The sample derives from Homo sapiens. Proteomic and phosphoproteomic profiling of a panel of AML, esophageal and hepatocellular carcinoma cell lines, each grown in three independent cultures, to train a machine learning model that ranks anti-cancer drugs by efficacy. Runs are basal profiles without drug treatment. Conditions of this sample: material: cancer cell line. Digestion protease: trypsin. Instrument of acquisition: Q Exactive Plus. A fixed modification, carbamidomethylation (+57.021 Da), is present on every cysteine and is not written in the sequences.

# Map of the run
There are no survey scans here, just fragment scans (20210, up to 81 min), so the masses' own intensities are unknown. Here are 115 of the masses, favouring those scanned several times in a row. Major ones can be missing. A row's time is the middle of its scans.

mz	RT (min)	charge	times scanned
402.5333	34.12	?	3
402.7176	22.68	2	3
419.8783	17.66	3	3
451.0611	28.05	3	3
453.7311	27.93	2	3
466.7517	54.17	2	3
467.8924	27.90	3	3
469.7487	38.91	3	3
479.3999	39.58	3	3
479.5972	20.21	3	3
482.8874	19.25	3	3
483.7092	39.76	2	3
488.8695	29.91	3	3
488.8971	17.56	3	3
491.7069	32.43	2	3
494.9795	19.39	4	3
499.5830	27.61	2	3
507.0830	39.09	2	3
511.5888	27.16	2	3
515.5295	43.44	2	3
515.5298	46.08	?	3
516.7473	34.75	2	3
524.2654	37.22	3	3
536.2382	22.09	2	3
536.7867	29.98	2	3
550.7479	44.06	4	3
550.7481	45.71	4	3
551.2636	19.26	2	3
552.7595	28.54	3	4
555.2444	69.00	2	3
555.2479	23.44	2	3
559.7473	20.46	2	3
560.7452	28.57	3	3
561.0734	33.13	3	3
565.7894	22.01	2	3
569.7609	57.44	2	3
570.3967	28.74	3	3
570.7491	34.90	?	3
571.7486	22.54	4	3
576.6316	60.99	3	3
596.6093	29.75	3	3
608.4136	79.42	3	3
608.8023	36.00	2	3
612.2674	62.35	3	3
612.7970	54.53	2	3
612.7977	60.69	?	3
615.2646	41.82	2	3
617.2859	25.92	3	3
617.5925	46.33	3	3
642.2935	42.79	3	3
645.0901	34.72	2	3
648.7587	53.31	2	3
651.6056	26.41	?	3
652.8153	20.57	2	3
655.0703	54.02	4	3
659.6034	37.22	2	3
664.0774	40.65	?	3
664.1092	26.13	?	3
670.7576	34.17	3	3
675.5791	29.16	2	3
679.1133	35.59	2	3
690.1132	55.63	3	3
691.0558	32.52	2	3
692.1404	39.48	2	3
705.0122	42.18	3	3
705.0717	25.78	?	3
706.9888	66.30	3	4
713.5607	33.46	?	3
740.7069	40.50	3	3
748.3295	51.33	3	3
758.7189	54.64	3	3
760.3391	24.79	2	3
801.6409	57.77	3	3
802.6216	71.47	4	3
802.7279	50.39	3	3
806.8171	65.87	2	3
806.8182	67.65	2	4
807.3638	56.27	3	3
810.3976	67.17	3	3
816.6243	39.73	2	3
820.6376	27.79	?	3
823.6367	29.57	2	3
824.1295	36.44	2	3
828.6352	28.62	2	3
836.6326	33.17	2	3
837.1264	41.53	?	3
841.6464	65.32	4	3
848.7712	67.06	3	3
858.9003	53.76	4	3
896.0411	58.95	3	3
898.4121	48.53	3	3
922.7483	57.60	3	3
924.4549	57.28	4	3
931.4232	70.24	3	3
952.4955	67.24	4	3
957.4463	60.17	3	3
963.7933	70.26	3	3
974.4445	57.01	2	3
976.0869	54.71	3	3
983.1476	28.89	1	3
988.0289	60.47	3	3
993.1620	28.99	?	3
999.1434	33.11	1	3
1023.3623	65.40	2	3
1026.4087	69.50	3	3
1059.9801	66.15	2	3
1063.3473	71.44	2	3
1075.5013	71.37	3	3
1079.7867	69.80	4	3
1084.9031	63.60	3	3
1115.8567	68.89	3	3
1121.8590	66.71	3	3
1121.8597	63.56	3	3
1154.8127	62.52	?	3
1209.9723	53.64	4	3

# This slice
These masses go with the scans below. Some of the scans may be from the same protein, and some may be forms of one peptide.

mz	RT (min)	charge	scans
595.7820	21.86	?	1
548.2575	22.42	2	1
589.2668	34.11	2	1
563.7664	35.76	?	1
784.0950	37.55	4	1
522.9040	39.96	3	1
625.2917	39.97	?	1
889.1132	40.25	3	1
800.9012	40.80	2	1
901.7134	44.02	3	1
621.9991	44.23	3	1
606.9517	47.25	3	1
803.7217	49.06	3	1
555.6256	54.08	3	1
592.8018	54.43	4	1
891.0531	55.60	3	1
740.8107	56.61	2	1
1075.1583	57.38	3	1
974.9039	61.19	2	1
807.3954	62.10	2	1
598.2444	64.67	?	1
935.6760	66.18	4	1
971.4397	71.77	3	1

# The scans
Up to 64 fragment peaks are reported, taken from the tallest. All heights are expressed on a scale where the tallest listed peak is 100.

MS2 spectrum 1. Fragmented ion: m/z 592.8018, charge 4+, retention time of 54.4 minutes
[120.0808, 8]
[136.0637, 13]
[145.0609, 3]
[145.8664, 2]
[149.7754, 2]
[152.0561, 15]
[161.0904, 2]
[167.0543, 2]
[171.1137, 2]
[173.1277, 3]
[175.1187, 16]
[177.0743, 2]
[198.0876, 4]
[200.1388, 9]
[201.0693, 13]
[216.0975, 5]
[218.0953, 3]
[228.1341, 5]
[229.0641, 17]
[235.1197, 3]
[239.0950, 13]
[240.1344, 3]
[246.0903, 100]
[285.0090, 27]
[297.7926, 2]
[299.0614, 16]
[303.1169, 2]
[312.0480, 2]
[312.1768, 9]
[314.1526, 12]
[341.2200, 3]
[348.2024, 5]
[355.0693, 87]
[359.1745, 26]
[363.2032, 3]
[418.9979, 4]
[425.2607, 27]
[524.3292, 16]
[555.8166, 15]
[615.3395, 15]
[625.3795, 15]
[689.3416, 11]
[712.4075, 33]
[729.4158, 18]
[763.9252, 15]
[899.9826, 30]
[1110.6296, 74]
Interpreted peaks: y1 +R = 175.1187; y2 +H = 312.1768; y3 +I = 425.2607; y4 +V = 524.3292; y5 +T = 625.3795; y6 +S = 712.4075; y10 = 1110.6296; y10^2 = 555.8166; y13^2 +PLH = 729.4158; b2 +MN = 246.0903; b3 +I = 359.1745; y11-H2O^2 = 615.3395; y14-H3PO4^2 = 763.9252; y17-H3PO4^2 = 899.9826; b2-NH3 = 229.0641; a2 = 218.0953; int. GS = 145.0609; int. LG = 171.1137; int. SQ-H2O = 198.0876; int. NI-CO = 200.1388; int. SQ = 216.0975; int. NI = 228.1341; int. HP = 235.1197; int. NIL = 341.2200; int. PLH = 348.2024
Peptide call: MNILGSQS(ph)PLHPSTLSTVIHR (95%)
From: Growth factor receptor-bound protein 10 (GRB10, Q13322)

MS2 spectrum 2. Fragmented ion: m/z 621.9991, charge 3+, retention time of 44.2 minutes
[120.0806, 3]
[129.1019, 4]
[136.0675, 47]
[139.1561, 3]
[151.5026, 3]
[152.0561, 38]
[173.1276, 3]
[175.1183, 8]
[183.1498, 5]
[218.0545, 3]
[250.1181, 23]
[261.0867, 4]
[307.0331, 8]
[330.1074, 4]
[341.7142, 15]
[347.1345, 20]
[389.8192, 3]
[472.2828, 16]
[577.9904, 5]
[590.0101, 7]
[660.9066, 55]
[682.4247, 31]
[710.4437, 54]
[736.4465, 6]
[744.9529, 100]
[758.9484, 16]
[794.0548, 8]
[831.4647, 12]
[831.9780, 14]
Interpreted peaks: y1 +R = 175.1183; y4 +SPL = 472.2828; y6 +PL = 682.4247; y6^2 = 341.7142; y12^2 = 660.9066; y13^2 +V = 710.4437; y14-H3PO4^2 = 744.9529; b2-NH3 = 261.0867; b3-H3PO4 = 347.1345; a2 = 250.1181
Peptide call: NYS(ph)VGSRPLKPLSPLR (90%)
From: 6-phosphofructo-2-kinase/fructose-2,6-bisphosphatase 2 (PFKFB2, O60825)

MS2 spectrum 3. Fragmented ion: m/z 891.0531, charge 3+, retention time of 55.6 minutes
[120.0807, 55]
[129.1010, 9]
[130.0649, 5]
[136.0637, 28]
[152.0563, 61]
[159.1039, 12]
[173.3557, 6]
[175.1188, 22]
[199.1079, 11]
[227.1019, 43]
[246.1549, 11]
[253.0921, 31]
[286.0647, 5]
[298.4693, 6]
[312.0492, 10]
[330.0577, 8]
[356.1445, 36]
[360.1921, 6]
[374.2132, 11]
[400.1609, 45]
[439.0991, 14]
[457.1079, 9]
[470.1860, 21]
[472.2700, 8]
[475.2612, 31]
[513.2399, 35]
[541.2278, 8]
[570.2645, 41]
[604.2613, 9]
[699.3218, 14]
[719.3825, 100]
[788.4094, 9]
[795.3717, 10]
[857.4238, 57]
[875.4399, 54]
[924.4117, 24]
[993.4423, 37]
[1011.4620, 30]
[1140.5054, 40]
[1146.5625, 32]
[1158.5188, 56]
Interpreted peaks: y1 +R = 175.1188; y2 +A = 246.1549; y3 +Q = 374.2132; y4 +T = 475.2612; y6 +PF = 719.3825; y6^2 = 360.1921; b2 +DH = 253.0921; b3 +F = 400.1609; b4 +L = 513.2399; b5 +G = 570.2645; b7 +PQ = 795.3717; b8 +E = 924.4117; b9 +S = 1011.4620; b10 +F = 1158.5188; y7-H3PO4 = 788.4094; y8-H3PO4 = 875.4399; b9-H2O = 993.4423; b10-H2O = 1140.5054; int. PE-CO = 199.1079; int. PE = 227.1019; int. PEE = 356.1445; int. PEEN = 470.1860; imm. F = 120.0807
Peptide call: DHFLGPQESFPEENASS(ph)PFTQAR (90%); else DHFLGPQESFPEENAS(ph)SPFTQAR (5%)
From: Protein unc-13 homolog B (UNC13B, O14795)

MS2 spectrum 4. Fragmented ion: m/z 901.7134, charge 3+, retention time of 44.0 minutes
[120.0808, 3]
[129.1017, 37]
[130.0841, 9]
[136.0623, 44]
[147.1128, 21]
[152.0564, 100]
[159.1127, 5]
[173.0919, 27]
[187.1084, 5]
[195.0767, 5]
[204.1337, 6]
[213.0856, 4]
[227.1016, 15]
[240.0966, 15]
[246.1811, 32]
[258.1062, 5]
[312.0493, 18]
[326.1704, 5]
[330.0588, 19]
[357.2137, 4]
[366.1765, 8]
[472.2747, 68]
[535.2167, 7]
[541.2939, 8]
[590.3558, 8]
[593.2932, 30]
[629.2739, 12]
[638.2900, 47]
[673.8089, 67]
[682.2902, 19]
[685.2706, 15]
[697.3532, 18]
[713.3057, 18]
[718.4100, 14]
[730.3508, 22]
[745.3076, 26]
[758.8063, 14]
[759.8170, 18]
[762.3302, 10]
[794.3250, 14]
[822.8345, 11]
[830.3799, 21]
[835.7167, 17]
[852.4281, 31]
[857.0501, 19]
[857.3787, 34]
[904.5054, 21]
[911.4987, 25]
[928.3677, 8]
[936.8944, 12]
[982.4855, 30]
Interpreted peaks: none made
Peptide call: not identified

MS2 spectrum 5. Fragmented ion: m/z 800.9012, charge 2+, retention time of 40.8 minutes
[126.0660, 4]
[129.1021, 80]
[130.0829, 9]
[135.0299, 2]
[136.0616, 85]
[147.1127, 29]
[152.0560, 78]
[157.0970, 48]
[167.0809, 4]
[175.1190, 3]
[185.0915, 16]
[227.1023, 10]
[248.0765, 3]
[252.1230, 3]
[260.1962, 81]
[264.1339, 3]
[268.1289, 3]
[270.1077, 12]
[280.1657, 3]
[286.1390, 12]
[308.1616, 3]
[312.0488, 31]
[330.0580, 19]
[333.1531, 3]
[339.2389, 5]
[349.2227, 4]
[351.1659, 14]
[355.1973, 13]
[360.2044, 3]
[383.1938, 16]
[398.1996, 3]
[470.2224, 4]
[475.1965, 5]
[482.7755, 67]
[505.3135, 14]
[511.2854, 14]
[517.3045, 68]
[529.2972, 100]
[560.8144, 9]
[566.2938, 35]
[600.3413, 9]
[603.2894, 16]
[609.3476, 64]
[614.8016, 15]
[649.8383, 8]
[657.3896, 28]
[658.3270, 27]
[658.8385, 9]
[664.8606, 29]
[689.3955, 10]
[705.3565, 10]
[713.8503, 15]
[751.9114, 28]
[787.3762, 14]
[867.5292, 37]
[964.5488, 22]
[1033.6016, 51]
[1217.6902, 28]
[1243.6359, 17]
Interpreted peaks: y1 +K = 147.1127; y2 +I = 260.1962; y5 +PGD = 529.2972; y6 +K = 657.3896; y8 +PI = 867.5292; y10^2 +PS(ph) = 566.2938; b2 +GV = 157.0970; b3 +E = 286.1390; b4 +P = 383.1938; b5 +S = 470.2224; y5-H2O = 511.2854; y10-H3PO4 = 1033.6016; y10-H3PO4^2 = 517.3045; y12-H3PO4 = 1217.6902; y12-H3PO4^2 = 609.3476; y13-H2O^2 = 713.8503; b3-H2O = 268.1289; b13-H3PO4 = 1243.6359; a2 = 129.1021; a4 = 355.1973; p-H3PO4^2 = 751.9114; int. PS-H2O = 167.0809; int. PS = 185.0915; int. EP = 227.1023; int. PGD = 270.1077; int. PIK = 339.2389; int. KPGD = 398.1996; int. PS(ph)PI = 475.1965; int. PS(ph)PIK = 603.2894
Peptide call: GVEPSPS(ph)PIKPGDIK (99%)
From: Ubiquitin recognition factor in ER-associated degradation protein 1 (UFD1, Q92890)

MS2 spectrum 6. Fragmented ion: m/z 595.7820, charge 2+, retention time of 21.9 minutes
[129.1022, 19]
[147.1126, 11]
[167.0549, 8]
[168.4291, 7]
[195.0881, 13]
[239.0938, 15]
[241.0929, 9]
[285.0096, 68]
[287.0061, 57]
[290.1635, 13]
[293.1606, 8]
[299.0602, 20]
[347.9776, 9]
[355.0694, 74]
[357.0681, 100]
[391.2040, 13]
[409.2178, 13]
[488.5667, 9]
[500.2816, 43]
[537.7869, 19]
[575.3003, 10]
Interpreted peaks: y1 +K = 147.1126; y4 +PQQ = 500.2816; b2 +HG = 195.0881; b4 +LT = 409.2178; y1-H2O = 129.1022; b3-H2O = 290.1635; b4-H2O = 391.2040
Peptide call: HGLTTT(ph)PQQK (60%); else HGLTT(ph)TPQQK (20%); else HGLT(ph)TTPQQK (10%)
From: FYVE, RhoGEF and PH domain-containing protein 4 (FGD4, Q96M96)

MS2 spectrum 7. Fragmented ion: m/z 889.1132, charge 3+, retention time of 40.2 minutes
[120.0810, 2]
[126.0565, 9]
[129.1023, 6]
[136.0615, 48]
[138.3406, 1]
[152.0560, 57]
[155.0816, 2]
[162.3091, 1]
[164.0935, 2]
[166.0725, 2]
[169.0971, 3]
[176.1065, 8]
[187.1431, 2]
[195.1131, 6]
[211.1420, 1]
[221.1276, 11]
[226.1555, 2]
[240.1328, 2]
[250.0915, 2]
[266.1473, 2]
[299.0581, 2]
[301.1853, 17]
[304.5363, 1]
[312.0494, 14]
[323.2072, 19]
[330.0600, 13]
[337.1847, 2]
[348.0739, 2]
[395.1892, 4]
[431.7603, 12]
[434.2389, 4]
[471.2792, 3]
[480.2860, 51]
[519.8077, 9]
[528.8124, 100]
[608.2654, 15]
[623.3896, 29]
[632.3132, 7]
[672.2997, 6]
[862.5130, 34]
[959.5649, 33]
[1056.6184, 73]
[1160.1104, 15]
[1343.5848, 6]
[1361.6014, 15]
Interpreted peaks: y3 +PGK = 301.1853; y6 +PPK = 623.3896; y9 +PAA = 862.5130; y9^2 = 431.7603; y10 +P = 959.5649; y10^2 = 480.2860; y11 +P = 1056.6184; y11^2 = 528.8124; y1-H2O = 129.1023; y24-H3PO4^2 = 1160.1104; a2 = 221.1276; int. PG = 155.0816; int. PA = 169.0971; int. PP = 195.1131; int. LP = 211.1420; int. PK = 226.1555; int. PAA = 240.1328; int. PPA = 266.1473; int. PPK = 323.2072; int. PPAA = 337.1847; int. PPAE = 395.1892; int. PPPAA = 434.2389; imm. F = 120.0810
Peptide call: FTPPAESGS(ph)PSKETLPPPAAPPKPGK (30%); else FTPPAESGSPS(ph)KETLPPPAAPPKPGK (10%); else FTPPAESGSPSKET(ph)LPPPAAPPKPGK (10%); else FTPPAES(ph)GSPSKETLPPPAAPPKPGK (5%); else another sequence or form (45%)
From: Ras-associated and pleckstrin homology domains-containing protein 1 (RAPH1, Q70E73), if the peptide is right

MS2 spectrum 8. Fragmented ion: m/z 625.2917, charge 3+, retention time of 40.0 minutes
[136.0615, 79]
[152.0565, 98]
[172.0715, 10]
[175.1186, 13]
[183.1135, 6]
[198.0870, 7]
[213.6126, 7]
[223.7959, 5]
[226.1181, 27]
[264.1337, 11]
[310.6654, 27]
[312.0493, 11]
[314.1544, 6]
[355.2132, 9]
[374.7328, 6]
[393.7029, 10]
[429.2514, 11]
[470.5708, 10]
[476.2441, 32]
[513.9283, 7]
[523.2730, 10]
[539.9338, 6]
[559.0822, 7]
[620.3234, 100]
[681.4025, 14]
Interpreted peaks: y1 +R = 175.1186; y3^2 +HN = 213.6126; y4 +P = 523.2730; y5 +P = 620.3234; y5^2 = 310.6654; b2-H3PO4 = 183.1135; b3-H3PO4 = 314.1544
Peptide call: LS(ph)MPQSAAVSTTPPHNR (30%); else LSMPQSAAVS(ph)TTPPHNR (25%); else LSMPQSAAVSTT(ph)PPHNR (15%); else LSMPQSAAVST(ph)TPPHNR (10%); else another sequence or form (20%)
From: Ral GTPase-activating protein subunit beta (RALGAPB, Q86X10), if the peptide is right

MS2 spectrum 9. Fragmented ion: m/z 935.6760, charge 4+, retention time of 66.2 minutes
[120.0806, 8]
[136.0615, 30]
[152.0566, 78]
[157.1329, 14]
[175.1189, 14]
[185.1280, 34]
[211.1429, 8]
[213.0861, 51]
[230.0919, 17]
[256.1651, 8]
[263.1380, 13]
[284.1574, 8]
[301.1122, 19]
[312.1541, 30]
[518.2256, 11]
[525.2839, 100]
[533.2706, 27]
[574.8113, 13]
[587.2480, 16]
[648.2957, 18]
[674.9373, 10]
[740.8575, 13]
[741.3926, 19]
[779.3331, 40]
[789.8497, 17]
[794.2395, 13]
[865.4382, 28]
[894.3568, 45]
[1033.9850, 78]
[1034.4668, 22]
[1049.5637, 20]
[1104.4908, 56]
Interpreted peaks: y1 +R = 175.1189; y4 +TQE = 533.2706; y5 +D = 648.2957; y6 +M = 779.3331; y7 +D = 894.3568; y9 +PI = 1104.4908; y13^2 = 789.8497; b2 +LA = 185.1280; b3 +A = 256.1651; y13-H3PO4^2 = 740.8575; b10-H3PO4 = 1049.5637; b10-H3PO4^2 = 525.2839; b11-H3PO4^2 = 574.8113; a2 = 157.1329; int. PL = 211.1429; int. PD = 213.0861; int. VPS = 284.1574; int. VPD = 312.1541; int. PSFGE = 518.2256; imm. F = 120.0806
Peptide call: LAALKDEPQT(ph)VPDVPSFGESPPLS(ph)PIDMDTQER (60%); else LAALKDEPQTVPDVPSFGES(ph)PPLS(ph)PIDMDTQER (25%); else LAALKDEPQTVPDVPS(ph)FGESPPLS(ph)PIDMDTQER (5%)
From: Transcription factor JunD (JUND, P17535)

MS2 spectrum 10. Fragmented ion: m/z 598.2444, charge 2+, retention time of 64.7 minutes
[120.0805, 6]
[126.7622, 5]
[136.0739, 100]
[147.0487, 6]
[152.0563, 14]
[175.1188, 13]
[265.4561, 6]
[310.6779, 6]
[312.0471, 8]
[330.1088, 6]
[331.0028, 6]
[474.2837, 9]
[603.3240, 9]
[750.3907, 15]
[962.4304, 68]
Interpreted peaks: y1 +R = 175.1188; y3 +WL = 474.2837; y4 +E = 603.3240; y5 +F = 750.3907; imm. F = 120.0805; imm. Y = 136.0739
Peptide call: YS(ph)DFEWLR (85%); else Y(ph)SDFEWLR (15%)
From: Sorting nexin-3 (SNX3, O60493)

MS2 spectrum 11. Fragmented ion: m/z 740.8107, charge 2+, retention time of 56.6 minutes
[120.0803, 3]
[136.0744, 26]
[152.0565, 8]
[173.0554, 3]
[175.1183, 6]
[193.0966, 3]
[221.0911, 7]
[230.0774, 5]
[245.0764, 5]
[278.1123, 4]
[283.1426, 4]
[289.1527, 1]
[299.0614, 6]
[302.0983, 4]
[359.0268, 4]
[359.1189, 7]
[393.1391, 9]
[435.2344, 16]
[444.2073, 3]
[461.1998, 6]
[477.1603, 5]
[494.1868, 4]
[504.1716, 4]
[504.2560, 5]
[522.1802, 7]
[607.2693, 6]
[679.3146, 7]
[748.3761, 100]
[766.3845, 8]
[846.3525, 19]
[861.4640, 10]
Interpreted peaks: y1 +R = 175.1183; y3 +PY = 435.2344; y6 +PFS(ph) = 846.3525; b2 +YG = 221.0911; b3 +G = 278.1123; b4 +D = 393.1391; b5 +E = 522.1802; y4-H3PO4 = 504.2560; y6-H3PO4 = 748.3761; y7-H3PO4 = 861.4640; b5-H2O = 504.1716; a2 = 193.0966; a5 = 494.1868; int. GD = 173.0554; int. GGD = 230.0774; int. DE = 245.0764; int. GDE = 302.0983; int. GGDE = 359.1189; imm. F = 120.0803; imm. Y = 136.0744
Peptide call: YGGDEIPFS(ph)PYR (99%)
From: Filamin-A (FLNA, P21333)

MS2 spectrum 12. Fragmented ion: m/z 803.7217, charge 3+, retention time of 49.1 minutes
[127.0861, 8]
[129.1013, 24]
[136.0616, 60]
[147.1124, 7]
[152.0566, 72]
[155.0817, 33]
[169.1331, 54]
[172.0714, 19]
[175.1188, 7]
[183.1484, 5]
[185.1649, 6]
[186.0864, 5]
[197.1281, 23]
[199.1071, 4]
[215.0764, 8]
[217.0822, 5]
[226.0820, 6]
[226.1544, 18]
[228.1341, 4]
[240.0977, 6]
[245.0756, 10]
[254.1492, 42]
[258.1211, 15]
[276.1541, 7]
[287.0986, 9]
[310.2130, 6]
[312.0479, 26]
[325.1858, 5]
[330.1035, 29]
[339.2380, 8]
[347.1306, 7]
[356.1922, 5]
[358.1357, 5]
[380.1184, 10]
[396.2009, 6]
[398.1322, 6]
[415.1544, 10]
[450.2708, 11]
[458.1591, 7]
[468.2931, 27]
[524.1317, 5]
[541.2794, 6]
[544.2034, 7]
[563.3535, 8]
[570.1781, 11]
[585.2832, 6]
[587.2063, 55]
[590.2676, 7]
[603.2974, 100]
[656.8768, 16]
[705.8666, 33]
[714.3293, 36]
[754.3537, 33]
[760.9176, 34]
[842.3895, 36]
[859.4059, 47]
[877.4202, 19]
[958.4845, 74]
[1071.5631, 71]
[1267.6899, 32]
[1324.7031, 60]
Interpreted peaks: y1 +K = 147.1124; y2 +E = 276.1541; y5 +PTE = 603.2974; y7 +QQ = 859.4059; y8 +V = 958.4845; y9 +I = 1071.5631; y11 +PV = 1267.6899; y12 +G = 1324.7031; y14^2 +PV = 760.9176; b2 +(carb)-GN = 215.0764; b3 +D = 330.1035; b4 +Q = 458.1591; b5 +E = 587.2063; y1-H2O = 129.1013; y5-H2O = 585.2832; y6-NH3 = 714.3293; y7-NH3 = 842.3895; b5-NH3 = 570.1781; int. GP-CO = 127.0861; int. GP = 155.0817; int. PV-CO = 169.1331; int. PV = 197.1281; int. PT = 199.1071; int. ES = 217.0822; int. VQ = 228.1341; int. PVG = 254.1492; int. PVI = 310.2130; int. QPV = 325.1858; int. VQQ = 356.1922; int. NDQ = 358.1357; int. PVGPV = 450.2708; int. PVGPVI = 563.3535
Peptide call: (carb)-GNDQESSQPVGPVIVQQPTEEK (70%); else another sequence or form (30%)
From: P antigen family member 5 (PAGE5, Q96GU1), if the peptide is right

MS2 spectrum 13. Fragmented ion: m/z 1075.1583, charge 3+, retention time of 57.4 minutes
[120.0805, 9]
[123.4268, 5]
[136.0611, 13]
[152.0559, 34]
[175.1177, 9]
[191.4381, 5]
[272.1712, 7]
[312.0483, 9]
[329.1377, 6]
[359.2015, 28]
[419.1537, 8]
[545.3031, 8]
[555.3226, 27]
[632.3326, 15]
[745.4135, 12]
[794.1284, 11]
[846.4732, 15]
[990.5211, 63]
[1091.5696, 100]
Interpreted peaks: y1 +R = 175.1177; y2 +P = 272.1712; y3 +S = 359.2015; y5 +SV = 545.3031; y6 +S = 632.3326; y7 +L = 745.4135; y8 +T = 846.4732; y10 +GS = 990.5211; y11 +T = 1091.5696; b4-H3PO4 = 419.1537; imm. F = 120.0805
Peptide call: SS(ph)FDSTTAESHSLSGSLTGSLTGSTLSSVSPR (15%); else S(ph)SFDSTTAESHSLSGSLTGSLTGSTLSSVSPR (10%); else SSFDSTTAESHS(ph)LSGSLTGSLTGSTLSSVSPR (10%); else SSFDSTTAES(ph)HSLSGSLTGSLTGSTLSSVSPR (10%); else another sequence or form (55%)
From: 5'-AMP-activated protein kinase catalytic subunit alpha-2 (PRKAA2, P54646), if the peptide is right

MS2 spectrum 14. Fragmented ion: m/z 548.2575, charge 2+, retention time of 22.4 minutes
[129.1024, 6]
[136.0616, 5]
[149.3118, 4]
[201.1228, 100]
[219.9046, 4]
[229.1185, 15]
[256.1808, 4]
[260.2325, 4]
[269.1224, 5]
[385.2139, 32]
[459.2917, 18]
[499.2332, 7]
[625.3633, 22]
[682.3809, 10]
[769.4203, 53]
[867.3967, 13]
Interpreted peaks: y4 = 459.2917; y8 = 867.3967; b2 +DI = 229.1185; y1-H2O = 129.1024; y6-H3PO4 = 625.3633; y7-H3PO4 = 682.3809; y8-H3PO4 = 769.4203; y8-H3PO4^2 = 385.2139; a2 = 201.1228
Peptide call: DISGPS(ph)PSKK (90%)
From: Methylthioribulose-1-phosphate dehydratase (APIP, Q96GX9)

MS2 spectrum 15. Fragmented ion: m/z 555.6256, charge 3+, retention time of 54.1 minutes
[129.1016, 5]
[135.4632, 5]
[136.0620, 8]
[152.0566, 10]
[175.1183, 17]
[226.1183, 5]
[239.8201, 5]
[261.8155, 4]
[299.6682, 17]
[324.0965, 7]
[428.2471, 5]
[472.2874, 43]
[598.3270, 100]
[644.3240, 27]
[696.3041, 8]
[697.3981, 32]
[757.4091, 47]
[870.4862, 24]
Interpreted peaks: y1 +R = 175.1183; y4 +PSI = 472.2874; y6 +GS(ph) = 696.3041; b4 = 428.2471; b6 +SE = 644.3240; b7 +L = 757.4091; b8 +L = 870.4862; y6-H3PO4 = 598.3270; y6-H3PO4^2 = 299.6682; y7-H3PO4 = 697.3981; int. VGS(ph) = 324.0965
Peptide call: KGEISELLVGS(ph)PSIR (99%)
From: BSD domain-containing protein 1 (BSDC1, Q9NW68)

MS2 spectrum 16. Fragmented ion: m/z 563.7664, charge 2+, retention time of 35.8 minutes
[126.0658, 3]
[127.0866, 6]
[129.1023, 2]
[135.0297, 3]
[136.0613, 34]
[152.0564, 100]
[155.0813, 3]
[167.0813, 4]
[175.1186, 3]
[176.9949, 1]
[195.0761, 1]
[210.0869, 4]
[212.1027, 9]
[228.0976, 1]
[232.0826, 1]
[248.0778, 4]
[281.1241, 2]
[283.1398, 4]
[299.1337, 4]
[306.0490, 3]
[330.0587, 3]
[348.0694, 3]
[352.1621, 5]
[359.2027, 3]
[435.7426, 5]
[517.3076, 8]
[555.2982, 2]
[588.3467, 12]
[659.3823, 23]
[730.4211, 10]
Interpreted peaks: y1 +R = 175.1186; y5 = 517.3076; y6 +A = 588.3467; y7 +A = 659.3823; y8 +A = 730.4211; y10-H3PO4^2 = 435.7426; b3-H3PO4 = 228.0976; b4-H3PO4 = 299.1337
Peptide call: ASS(ph)AAAAAALSR (85%); else AS(ph)SAAAAAALSR (15%)
From: E3 ubiquitin-protein ligase RNF169 (RNF169, Q8NCN4)

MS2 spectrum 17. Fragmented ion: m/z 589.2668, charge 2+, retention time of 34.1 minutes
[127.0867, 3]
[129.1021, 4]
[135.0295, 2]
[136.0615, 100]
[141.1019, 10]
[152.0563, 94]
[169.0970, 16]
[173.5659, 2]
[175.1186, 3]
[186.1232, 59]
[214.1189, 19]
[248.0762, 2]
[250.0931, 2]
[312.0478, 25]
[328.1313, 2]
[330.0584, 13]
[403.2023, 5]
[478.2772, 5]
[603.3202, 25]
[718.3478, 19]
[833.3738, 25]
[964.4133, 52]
Interpreted peaks: y1 +R = 175.1186; y3 +NN = 403.2023; y5 +SI = 603.3202; y6 +D = 718.3478; y7 +D = 833.3738; y8 +M = 964.4133; b2 +NV = 214.1189; b3-NH3 = 328.1313; a2 = 186.1232
Peptide call: NVMDDSINNR (99%)
From: Transcription factor E2F5 (E2F5, Q15329)

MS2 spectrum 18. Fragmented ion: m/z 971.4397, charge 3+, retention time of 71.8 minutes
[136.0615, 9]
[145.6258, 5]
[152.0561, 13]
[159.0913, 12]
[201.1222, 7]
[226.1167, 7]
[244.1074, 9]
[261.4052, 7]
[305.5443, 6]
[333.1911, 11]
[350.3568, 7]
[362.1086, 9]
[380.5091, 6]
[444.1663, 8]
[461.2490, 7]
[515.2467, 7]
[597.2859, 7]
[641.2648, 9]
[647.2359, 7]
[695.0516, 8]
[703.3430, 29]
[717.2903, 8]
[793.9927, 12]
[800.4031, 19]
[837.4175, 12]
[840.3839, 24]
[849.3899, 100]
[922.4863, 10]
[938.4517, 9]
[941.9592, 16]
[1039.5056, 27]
Interpreted peaks: y2 +WK = 333.1911; y3 +Q = 461.2490; y8 = 938.4517; y9 +T = 1039.5056; y15^2 = 849.3899; b2 +GW = 244.1074; y13-H3PO4^2 = 703.3430; y15-H3PO4^2 = 800.4031; y15-H2O^2 = 840.3839; y18-H3PO4^2 = 941.9592; b4-H2O = 444.1663; int. SI = 201.1222; int. PPS(ph) = 362.1086; imm. W = 159.0913
Peptide call: GWMSILDEPGEPPS(ph)PSLTTTSTSQWK (70%); else GWMSILDEPGEPPSPS(ph)LTTTSTSQWK (20%)
From: TRIO and F-actin-binding protein (TRIOBP, Q9H2D6)

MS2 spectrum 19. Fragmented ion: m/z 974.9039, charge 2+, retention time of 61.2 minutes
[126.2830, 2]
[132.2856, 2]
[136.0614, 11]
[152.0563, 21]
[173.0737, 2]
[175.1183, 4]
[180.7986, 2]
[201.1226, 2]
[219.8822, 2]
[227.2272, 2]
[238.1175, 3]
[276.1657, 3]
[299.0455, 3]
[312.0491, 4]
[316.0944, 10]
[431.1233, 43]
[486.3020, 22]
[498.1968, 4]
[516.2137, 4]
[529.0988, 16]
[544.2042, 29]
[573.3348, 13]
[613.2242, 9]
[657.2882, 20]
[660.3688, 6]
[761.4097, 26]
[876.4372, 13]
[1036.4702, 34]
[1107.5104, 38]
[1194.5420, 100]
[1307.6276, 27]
Interpreted peaks: y1 +R = 175.1183; y2 +T = 276.1657; y4 +PL = 486.3020; y5 +S = 573.3348; y6 +S = 660.3688; y7 +T = 761.4097; y8 +D = 876.4372; y9 +C = 1036.4702; y10 +A = 1107.5104; y11 +S = 1194.5420; y12 +L = 1307.6276; b2 +S(ph)M = 299.0455; b4 +DD = 529.0988; b3-H3PO4 = 316.0944; b4-H3PO4 = 431.1233; b5-H3PO4 = 544.2042; b6-H3PO4 = 657.2882; int. LS = 201.1226
Peptide call: S(ph)MDDLLSACDTSSPLTR (99%)
From: Phosphatidylinositol-3,5-bisphosphate 3-phosphatase MTMR4 (MTMR4, Q9NYA4)

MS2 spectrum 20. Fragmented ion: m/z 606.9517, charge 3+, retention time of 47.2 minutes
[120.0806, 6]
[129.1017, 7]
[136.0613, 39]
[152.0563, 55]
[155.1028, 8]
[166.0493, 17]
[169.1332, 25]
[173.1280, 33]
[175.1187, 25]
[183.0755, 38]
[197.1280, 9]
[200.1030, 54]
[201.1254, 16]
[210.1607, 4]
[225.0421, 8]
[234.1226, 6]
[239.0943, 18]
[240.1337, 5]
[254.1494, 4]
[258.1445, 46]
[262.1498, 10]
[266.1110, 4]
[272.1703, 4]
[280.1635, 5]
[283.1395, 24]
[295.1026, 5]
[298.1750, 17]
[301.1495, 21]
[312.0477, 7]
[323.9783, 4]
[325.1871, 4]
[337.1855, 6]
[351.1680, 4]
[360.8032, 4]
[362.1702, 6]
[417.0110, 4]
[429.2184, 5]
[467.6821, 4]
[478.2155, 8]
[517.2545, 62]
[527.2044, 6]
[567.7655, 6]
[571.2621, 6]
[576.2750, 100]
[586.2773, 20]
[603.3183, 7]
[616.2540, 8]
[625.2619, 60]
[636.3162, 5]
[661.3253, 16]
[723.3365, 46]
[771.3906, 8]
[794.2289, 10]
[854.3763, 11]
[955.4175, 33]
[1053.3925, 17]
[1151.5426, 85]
Interpreted peaks: y1 +R = 175.1187; y4 +PNM = 517.2545; y8 = 1053.3925; y8^2 = 527.2044; y10^2 +PV = 625.2619; b2 +AQ = 200.1030; b3 +T = 301.1495; y5-H3PO4 = 586.2773; y6-H3PO4 = 723.3365; y6-H3PO4^2 = 362.1702; y7-H3PO4 = 854.3763; y8-H3PO4 = 955.4175; y8-H3PO4^2 = 478.2155; y10-H3PO4 = 1151.5426; y10-H3PO4^2 = 576.2750; y10-H2O^2 = 616.2540; y12-H3PO4^2 = 661.3253; b2-NH3 = 183.0755; b3-H2O = 283.1395; int. PV-CO = 169.1332; int. PV = 197.1280; int. TVG-H2O = 240.1337; int. TVG = 258.1445; int. PVT-H2O = 280.1635; int. PVT = 298.1750; int. PVTM = 429.2184
Peptide call: AQTVGLPVTMHS(ph)PNMR (99%)
From: Serine/threonine-protein kinase SIK2 (SIK2, Q9H0K1)

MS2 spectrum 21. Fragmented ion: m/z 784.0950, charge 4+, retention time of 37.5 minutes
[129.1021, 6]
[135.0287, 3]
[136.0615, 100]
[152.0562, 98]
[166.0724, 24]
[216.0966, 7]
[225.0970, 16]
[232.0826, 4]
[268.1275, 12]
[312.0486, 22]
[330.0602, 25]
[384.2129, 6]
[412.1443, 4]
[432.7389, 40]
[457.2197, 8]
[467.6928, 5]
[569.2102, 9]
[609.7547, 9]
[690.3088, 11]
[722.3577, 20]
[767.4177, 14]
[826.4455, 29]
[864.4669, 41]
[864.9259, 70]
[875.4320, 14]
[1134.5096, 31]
Interpreted peaks: y6 = 690.3088; y11 = 1134.5096; y14^2 +PVI = 722.3577; y17^2 +PST = 864.9259; b2 +SH = 225.0970; y1-H2O = 129.1021; b6-H3PO4 = 569.2102; b11-H3PO4^2 = 467.6928
Peptide call: SHMSGS(ph)PGPGGSNTAPSTPVIGGSDKPGMEEK (45%); else SHMS(ph)GSPGPGGSNTAPSTPVIGGSDKPGMEEK (10%); else another sequence or form (45%)
From: Extended synaptotagmin-2 (ESYT2, A0FGR8), if the peptide is right

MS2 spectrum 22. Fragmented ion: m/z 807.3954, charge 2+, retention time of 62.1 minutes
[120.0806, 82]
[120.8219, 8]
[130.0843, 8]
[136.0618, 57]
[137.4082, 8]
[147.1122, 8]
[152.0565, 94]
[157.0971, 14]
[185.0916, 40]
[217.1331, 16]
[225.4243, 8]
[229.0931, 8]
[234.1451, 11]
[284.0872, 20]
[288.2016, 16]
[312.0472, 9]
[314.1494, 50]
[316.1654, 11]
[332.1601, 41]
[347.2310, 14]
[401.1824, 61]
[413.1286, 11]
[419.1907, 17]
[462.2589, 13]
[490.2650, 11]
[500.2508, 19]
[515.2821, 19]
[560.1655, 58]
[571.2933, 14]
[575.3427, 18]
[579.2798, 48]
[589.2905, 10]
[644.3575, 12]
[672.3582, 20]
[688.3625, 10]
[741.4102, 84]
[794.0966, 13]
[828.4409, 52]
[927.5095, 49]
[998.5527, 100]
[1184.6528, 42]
Interpreted peaks: y1 +K = 147.1122; y2 +S = 234.1451; y3 +L = 347.2310; y4 +D = 462.2589; y5 +L = 575.3427; b2 +SP = 185.0916; b3 +F = 332.1601; b4 +S = 419.1907; b6 +VA = 589.2905; b7 +V = 688.3625; y1-NH3 = 130.0843; y6-H3PO4 = 644.3575; y7-H3PO4 = 741.4102; y8-H3PO4 = 828.4409; y9-H3PO4 = 927.5095; y10-H3PO4 = 998.5527; y12-H3PO4 = 1184.6528; b3-H2O = 314.1494; b4-H2O = 401.1824; b5-H2O = 500.2508; b6-H2O = 571.2933; a2 = 157.0971; imm. F = 120.0806
Peptide call: SPFSVAVSPS(ph)LDLSK (85%); else SPFSVAVS(ph)PSLDLSK (10%)
From: Filamin-A (FLNA, P21333)

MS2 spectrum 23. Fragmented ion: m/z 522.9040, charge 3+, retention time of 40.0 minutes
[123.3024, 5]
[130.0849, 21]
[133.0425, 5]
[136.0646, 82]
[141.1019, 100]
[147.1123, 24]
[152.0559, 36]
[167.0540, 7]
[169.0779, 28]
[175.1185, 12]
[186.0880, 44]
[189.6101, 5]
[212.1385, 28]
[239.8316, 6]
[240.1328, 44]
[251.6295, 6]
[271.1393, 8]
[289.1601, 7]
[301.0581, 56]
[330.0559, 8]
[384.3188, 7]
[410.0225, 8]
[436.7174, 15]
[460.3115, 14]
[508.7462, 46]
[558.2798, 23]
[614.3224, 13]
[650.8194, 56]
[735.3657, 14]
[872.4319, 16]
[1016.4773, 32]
Interpreted peaks: y1 +K = 147.1123; y4 +LSL = 460.3115; y6 +CD = 735.3657; y7 +H = 872.4319; y7^2 = 436.7174; y9 +GS = 1016.4773; y9^2 = 508.7462; y10^2 +V = 558.2798; y12^2 +AN = 650.8194; y1-NH3 = 130.0849; b3-H3PO4 = 240.1328; int. NVG = 271.1393; imm. C(cam) = 133.0425
Peptide call: S(ph)VANVGSHCDLSLK (99%)
From: Filamin-A (FLNA, P21333)

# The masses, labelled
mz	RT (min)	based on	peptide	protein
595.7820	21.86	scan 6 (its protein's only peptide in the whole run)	HGLTTT(ph)PQQK (site uncertain)	FGD4 (rests on one peptide)
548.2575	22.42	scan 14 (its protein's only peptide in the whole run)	DISGPS(ph)PSKK	APIP (rests on one peptide)
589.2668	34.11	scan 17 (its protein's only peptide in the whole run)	NVMDDSINNR	E2F5 (rests on one peptide)
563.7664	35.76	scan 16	ASS(ph)AAAAAALSR (site uncertain)	RNF169
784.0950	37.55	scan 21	SHMSGS(ph)PGPGGSNTAPSTPVIGGSDKPGMEEK (only a guess)	ESYT2, if the peptide is right
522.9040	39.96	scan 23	S(ph)VANVGSHCDLSLK	FLNA
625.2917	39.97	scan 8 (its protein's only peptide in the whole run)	LS(ph)MPQSAAVSTTPPHNR (only a guess)	RALGAPB, if the peptide is right (rests on one peptide)
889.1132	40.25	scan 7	FTPPAESGS(ph)PSKETLPPPAAPPKPGK (only a guess)	RAPH1, if the peptide is right
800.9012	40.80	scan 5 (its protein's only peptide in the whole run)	GVEPSPS(ph)PIKPGDIK	UFD1 (rests on one peptide)
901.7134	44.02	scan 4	unassigned	-
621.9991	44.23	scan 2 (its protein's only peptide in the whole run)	NYS(ph)VGSRPLKPLSPLR	PFKFB2 (rests on one peptide)
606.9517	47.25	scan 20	AQTVGLPVTMHS(ph)PNMR	SIK2
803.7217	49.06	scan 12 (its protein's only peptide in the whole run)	(carb)-GNDQESSQPVGPVIVQQPTEEK (uncertain)	PAGE5, if the peptide is right (rests on one peptide)
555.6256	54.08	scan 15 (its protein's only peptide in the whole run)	KGEISELLVGS(ph)PSIR	BSDC1 (rests on one peptide)
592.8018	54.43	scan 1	MNILGSQS(ph)PLHPSTLSTVIHR	GRB10
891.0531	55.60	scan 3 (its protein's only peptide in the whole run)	DHFLGPQESFPEENASS(ph)PFTQAR (site uncertain)	UNC13B (rests on one peptide)
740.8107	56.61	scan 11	YGGDEIPFS(ph)PYR	FLNA
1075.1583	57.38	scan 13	SS(ph)FDSTTAESHSLSGSLTGSLTGSTLSSVSPR (only a guess)	PRKAA2, if the peptide is right
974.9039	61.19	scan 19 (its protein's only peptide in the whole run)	S(ph)MDDLLSACDTSSPLTR	MTMR4 (rests on one peptide)
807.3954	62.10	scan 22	SPFSVAVSPS(ph)LDLSK (site uncertain)	FLNA
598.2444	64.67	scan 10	YS(ph)DFEWLR (site uncertain)	SNX3
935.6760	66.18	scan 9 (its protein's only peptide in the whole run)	LAALKDEPQT(ph)VPDVPSFGESPPLS(ph)PIDMDTQER (site uncertain)	JUND (rests on one peptide)
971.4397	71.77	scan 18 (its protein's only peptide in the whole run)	GWMSILDEPGEPPS(ph)PSLTTTSTSQWK (site uncertain)	TRIOBP (rests on one peptide)

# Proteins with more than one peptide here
- Scans 11, 22 and 23: 3 peptides of Filamin-A (FLNA, P21333). These scans cover residues 959-973, 1622-1633 and 2152-2165 of its 2647 residues.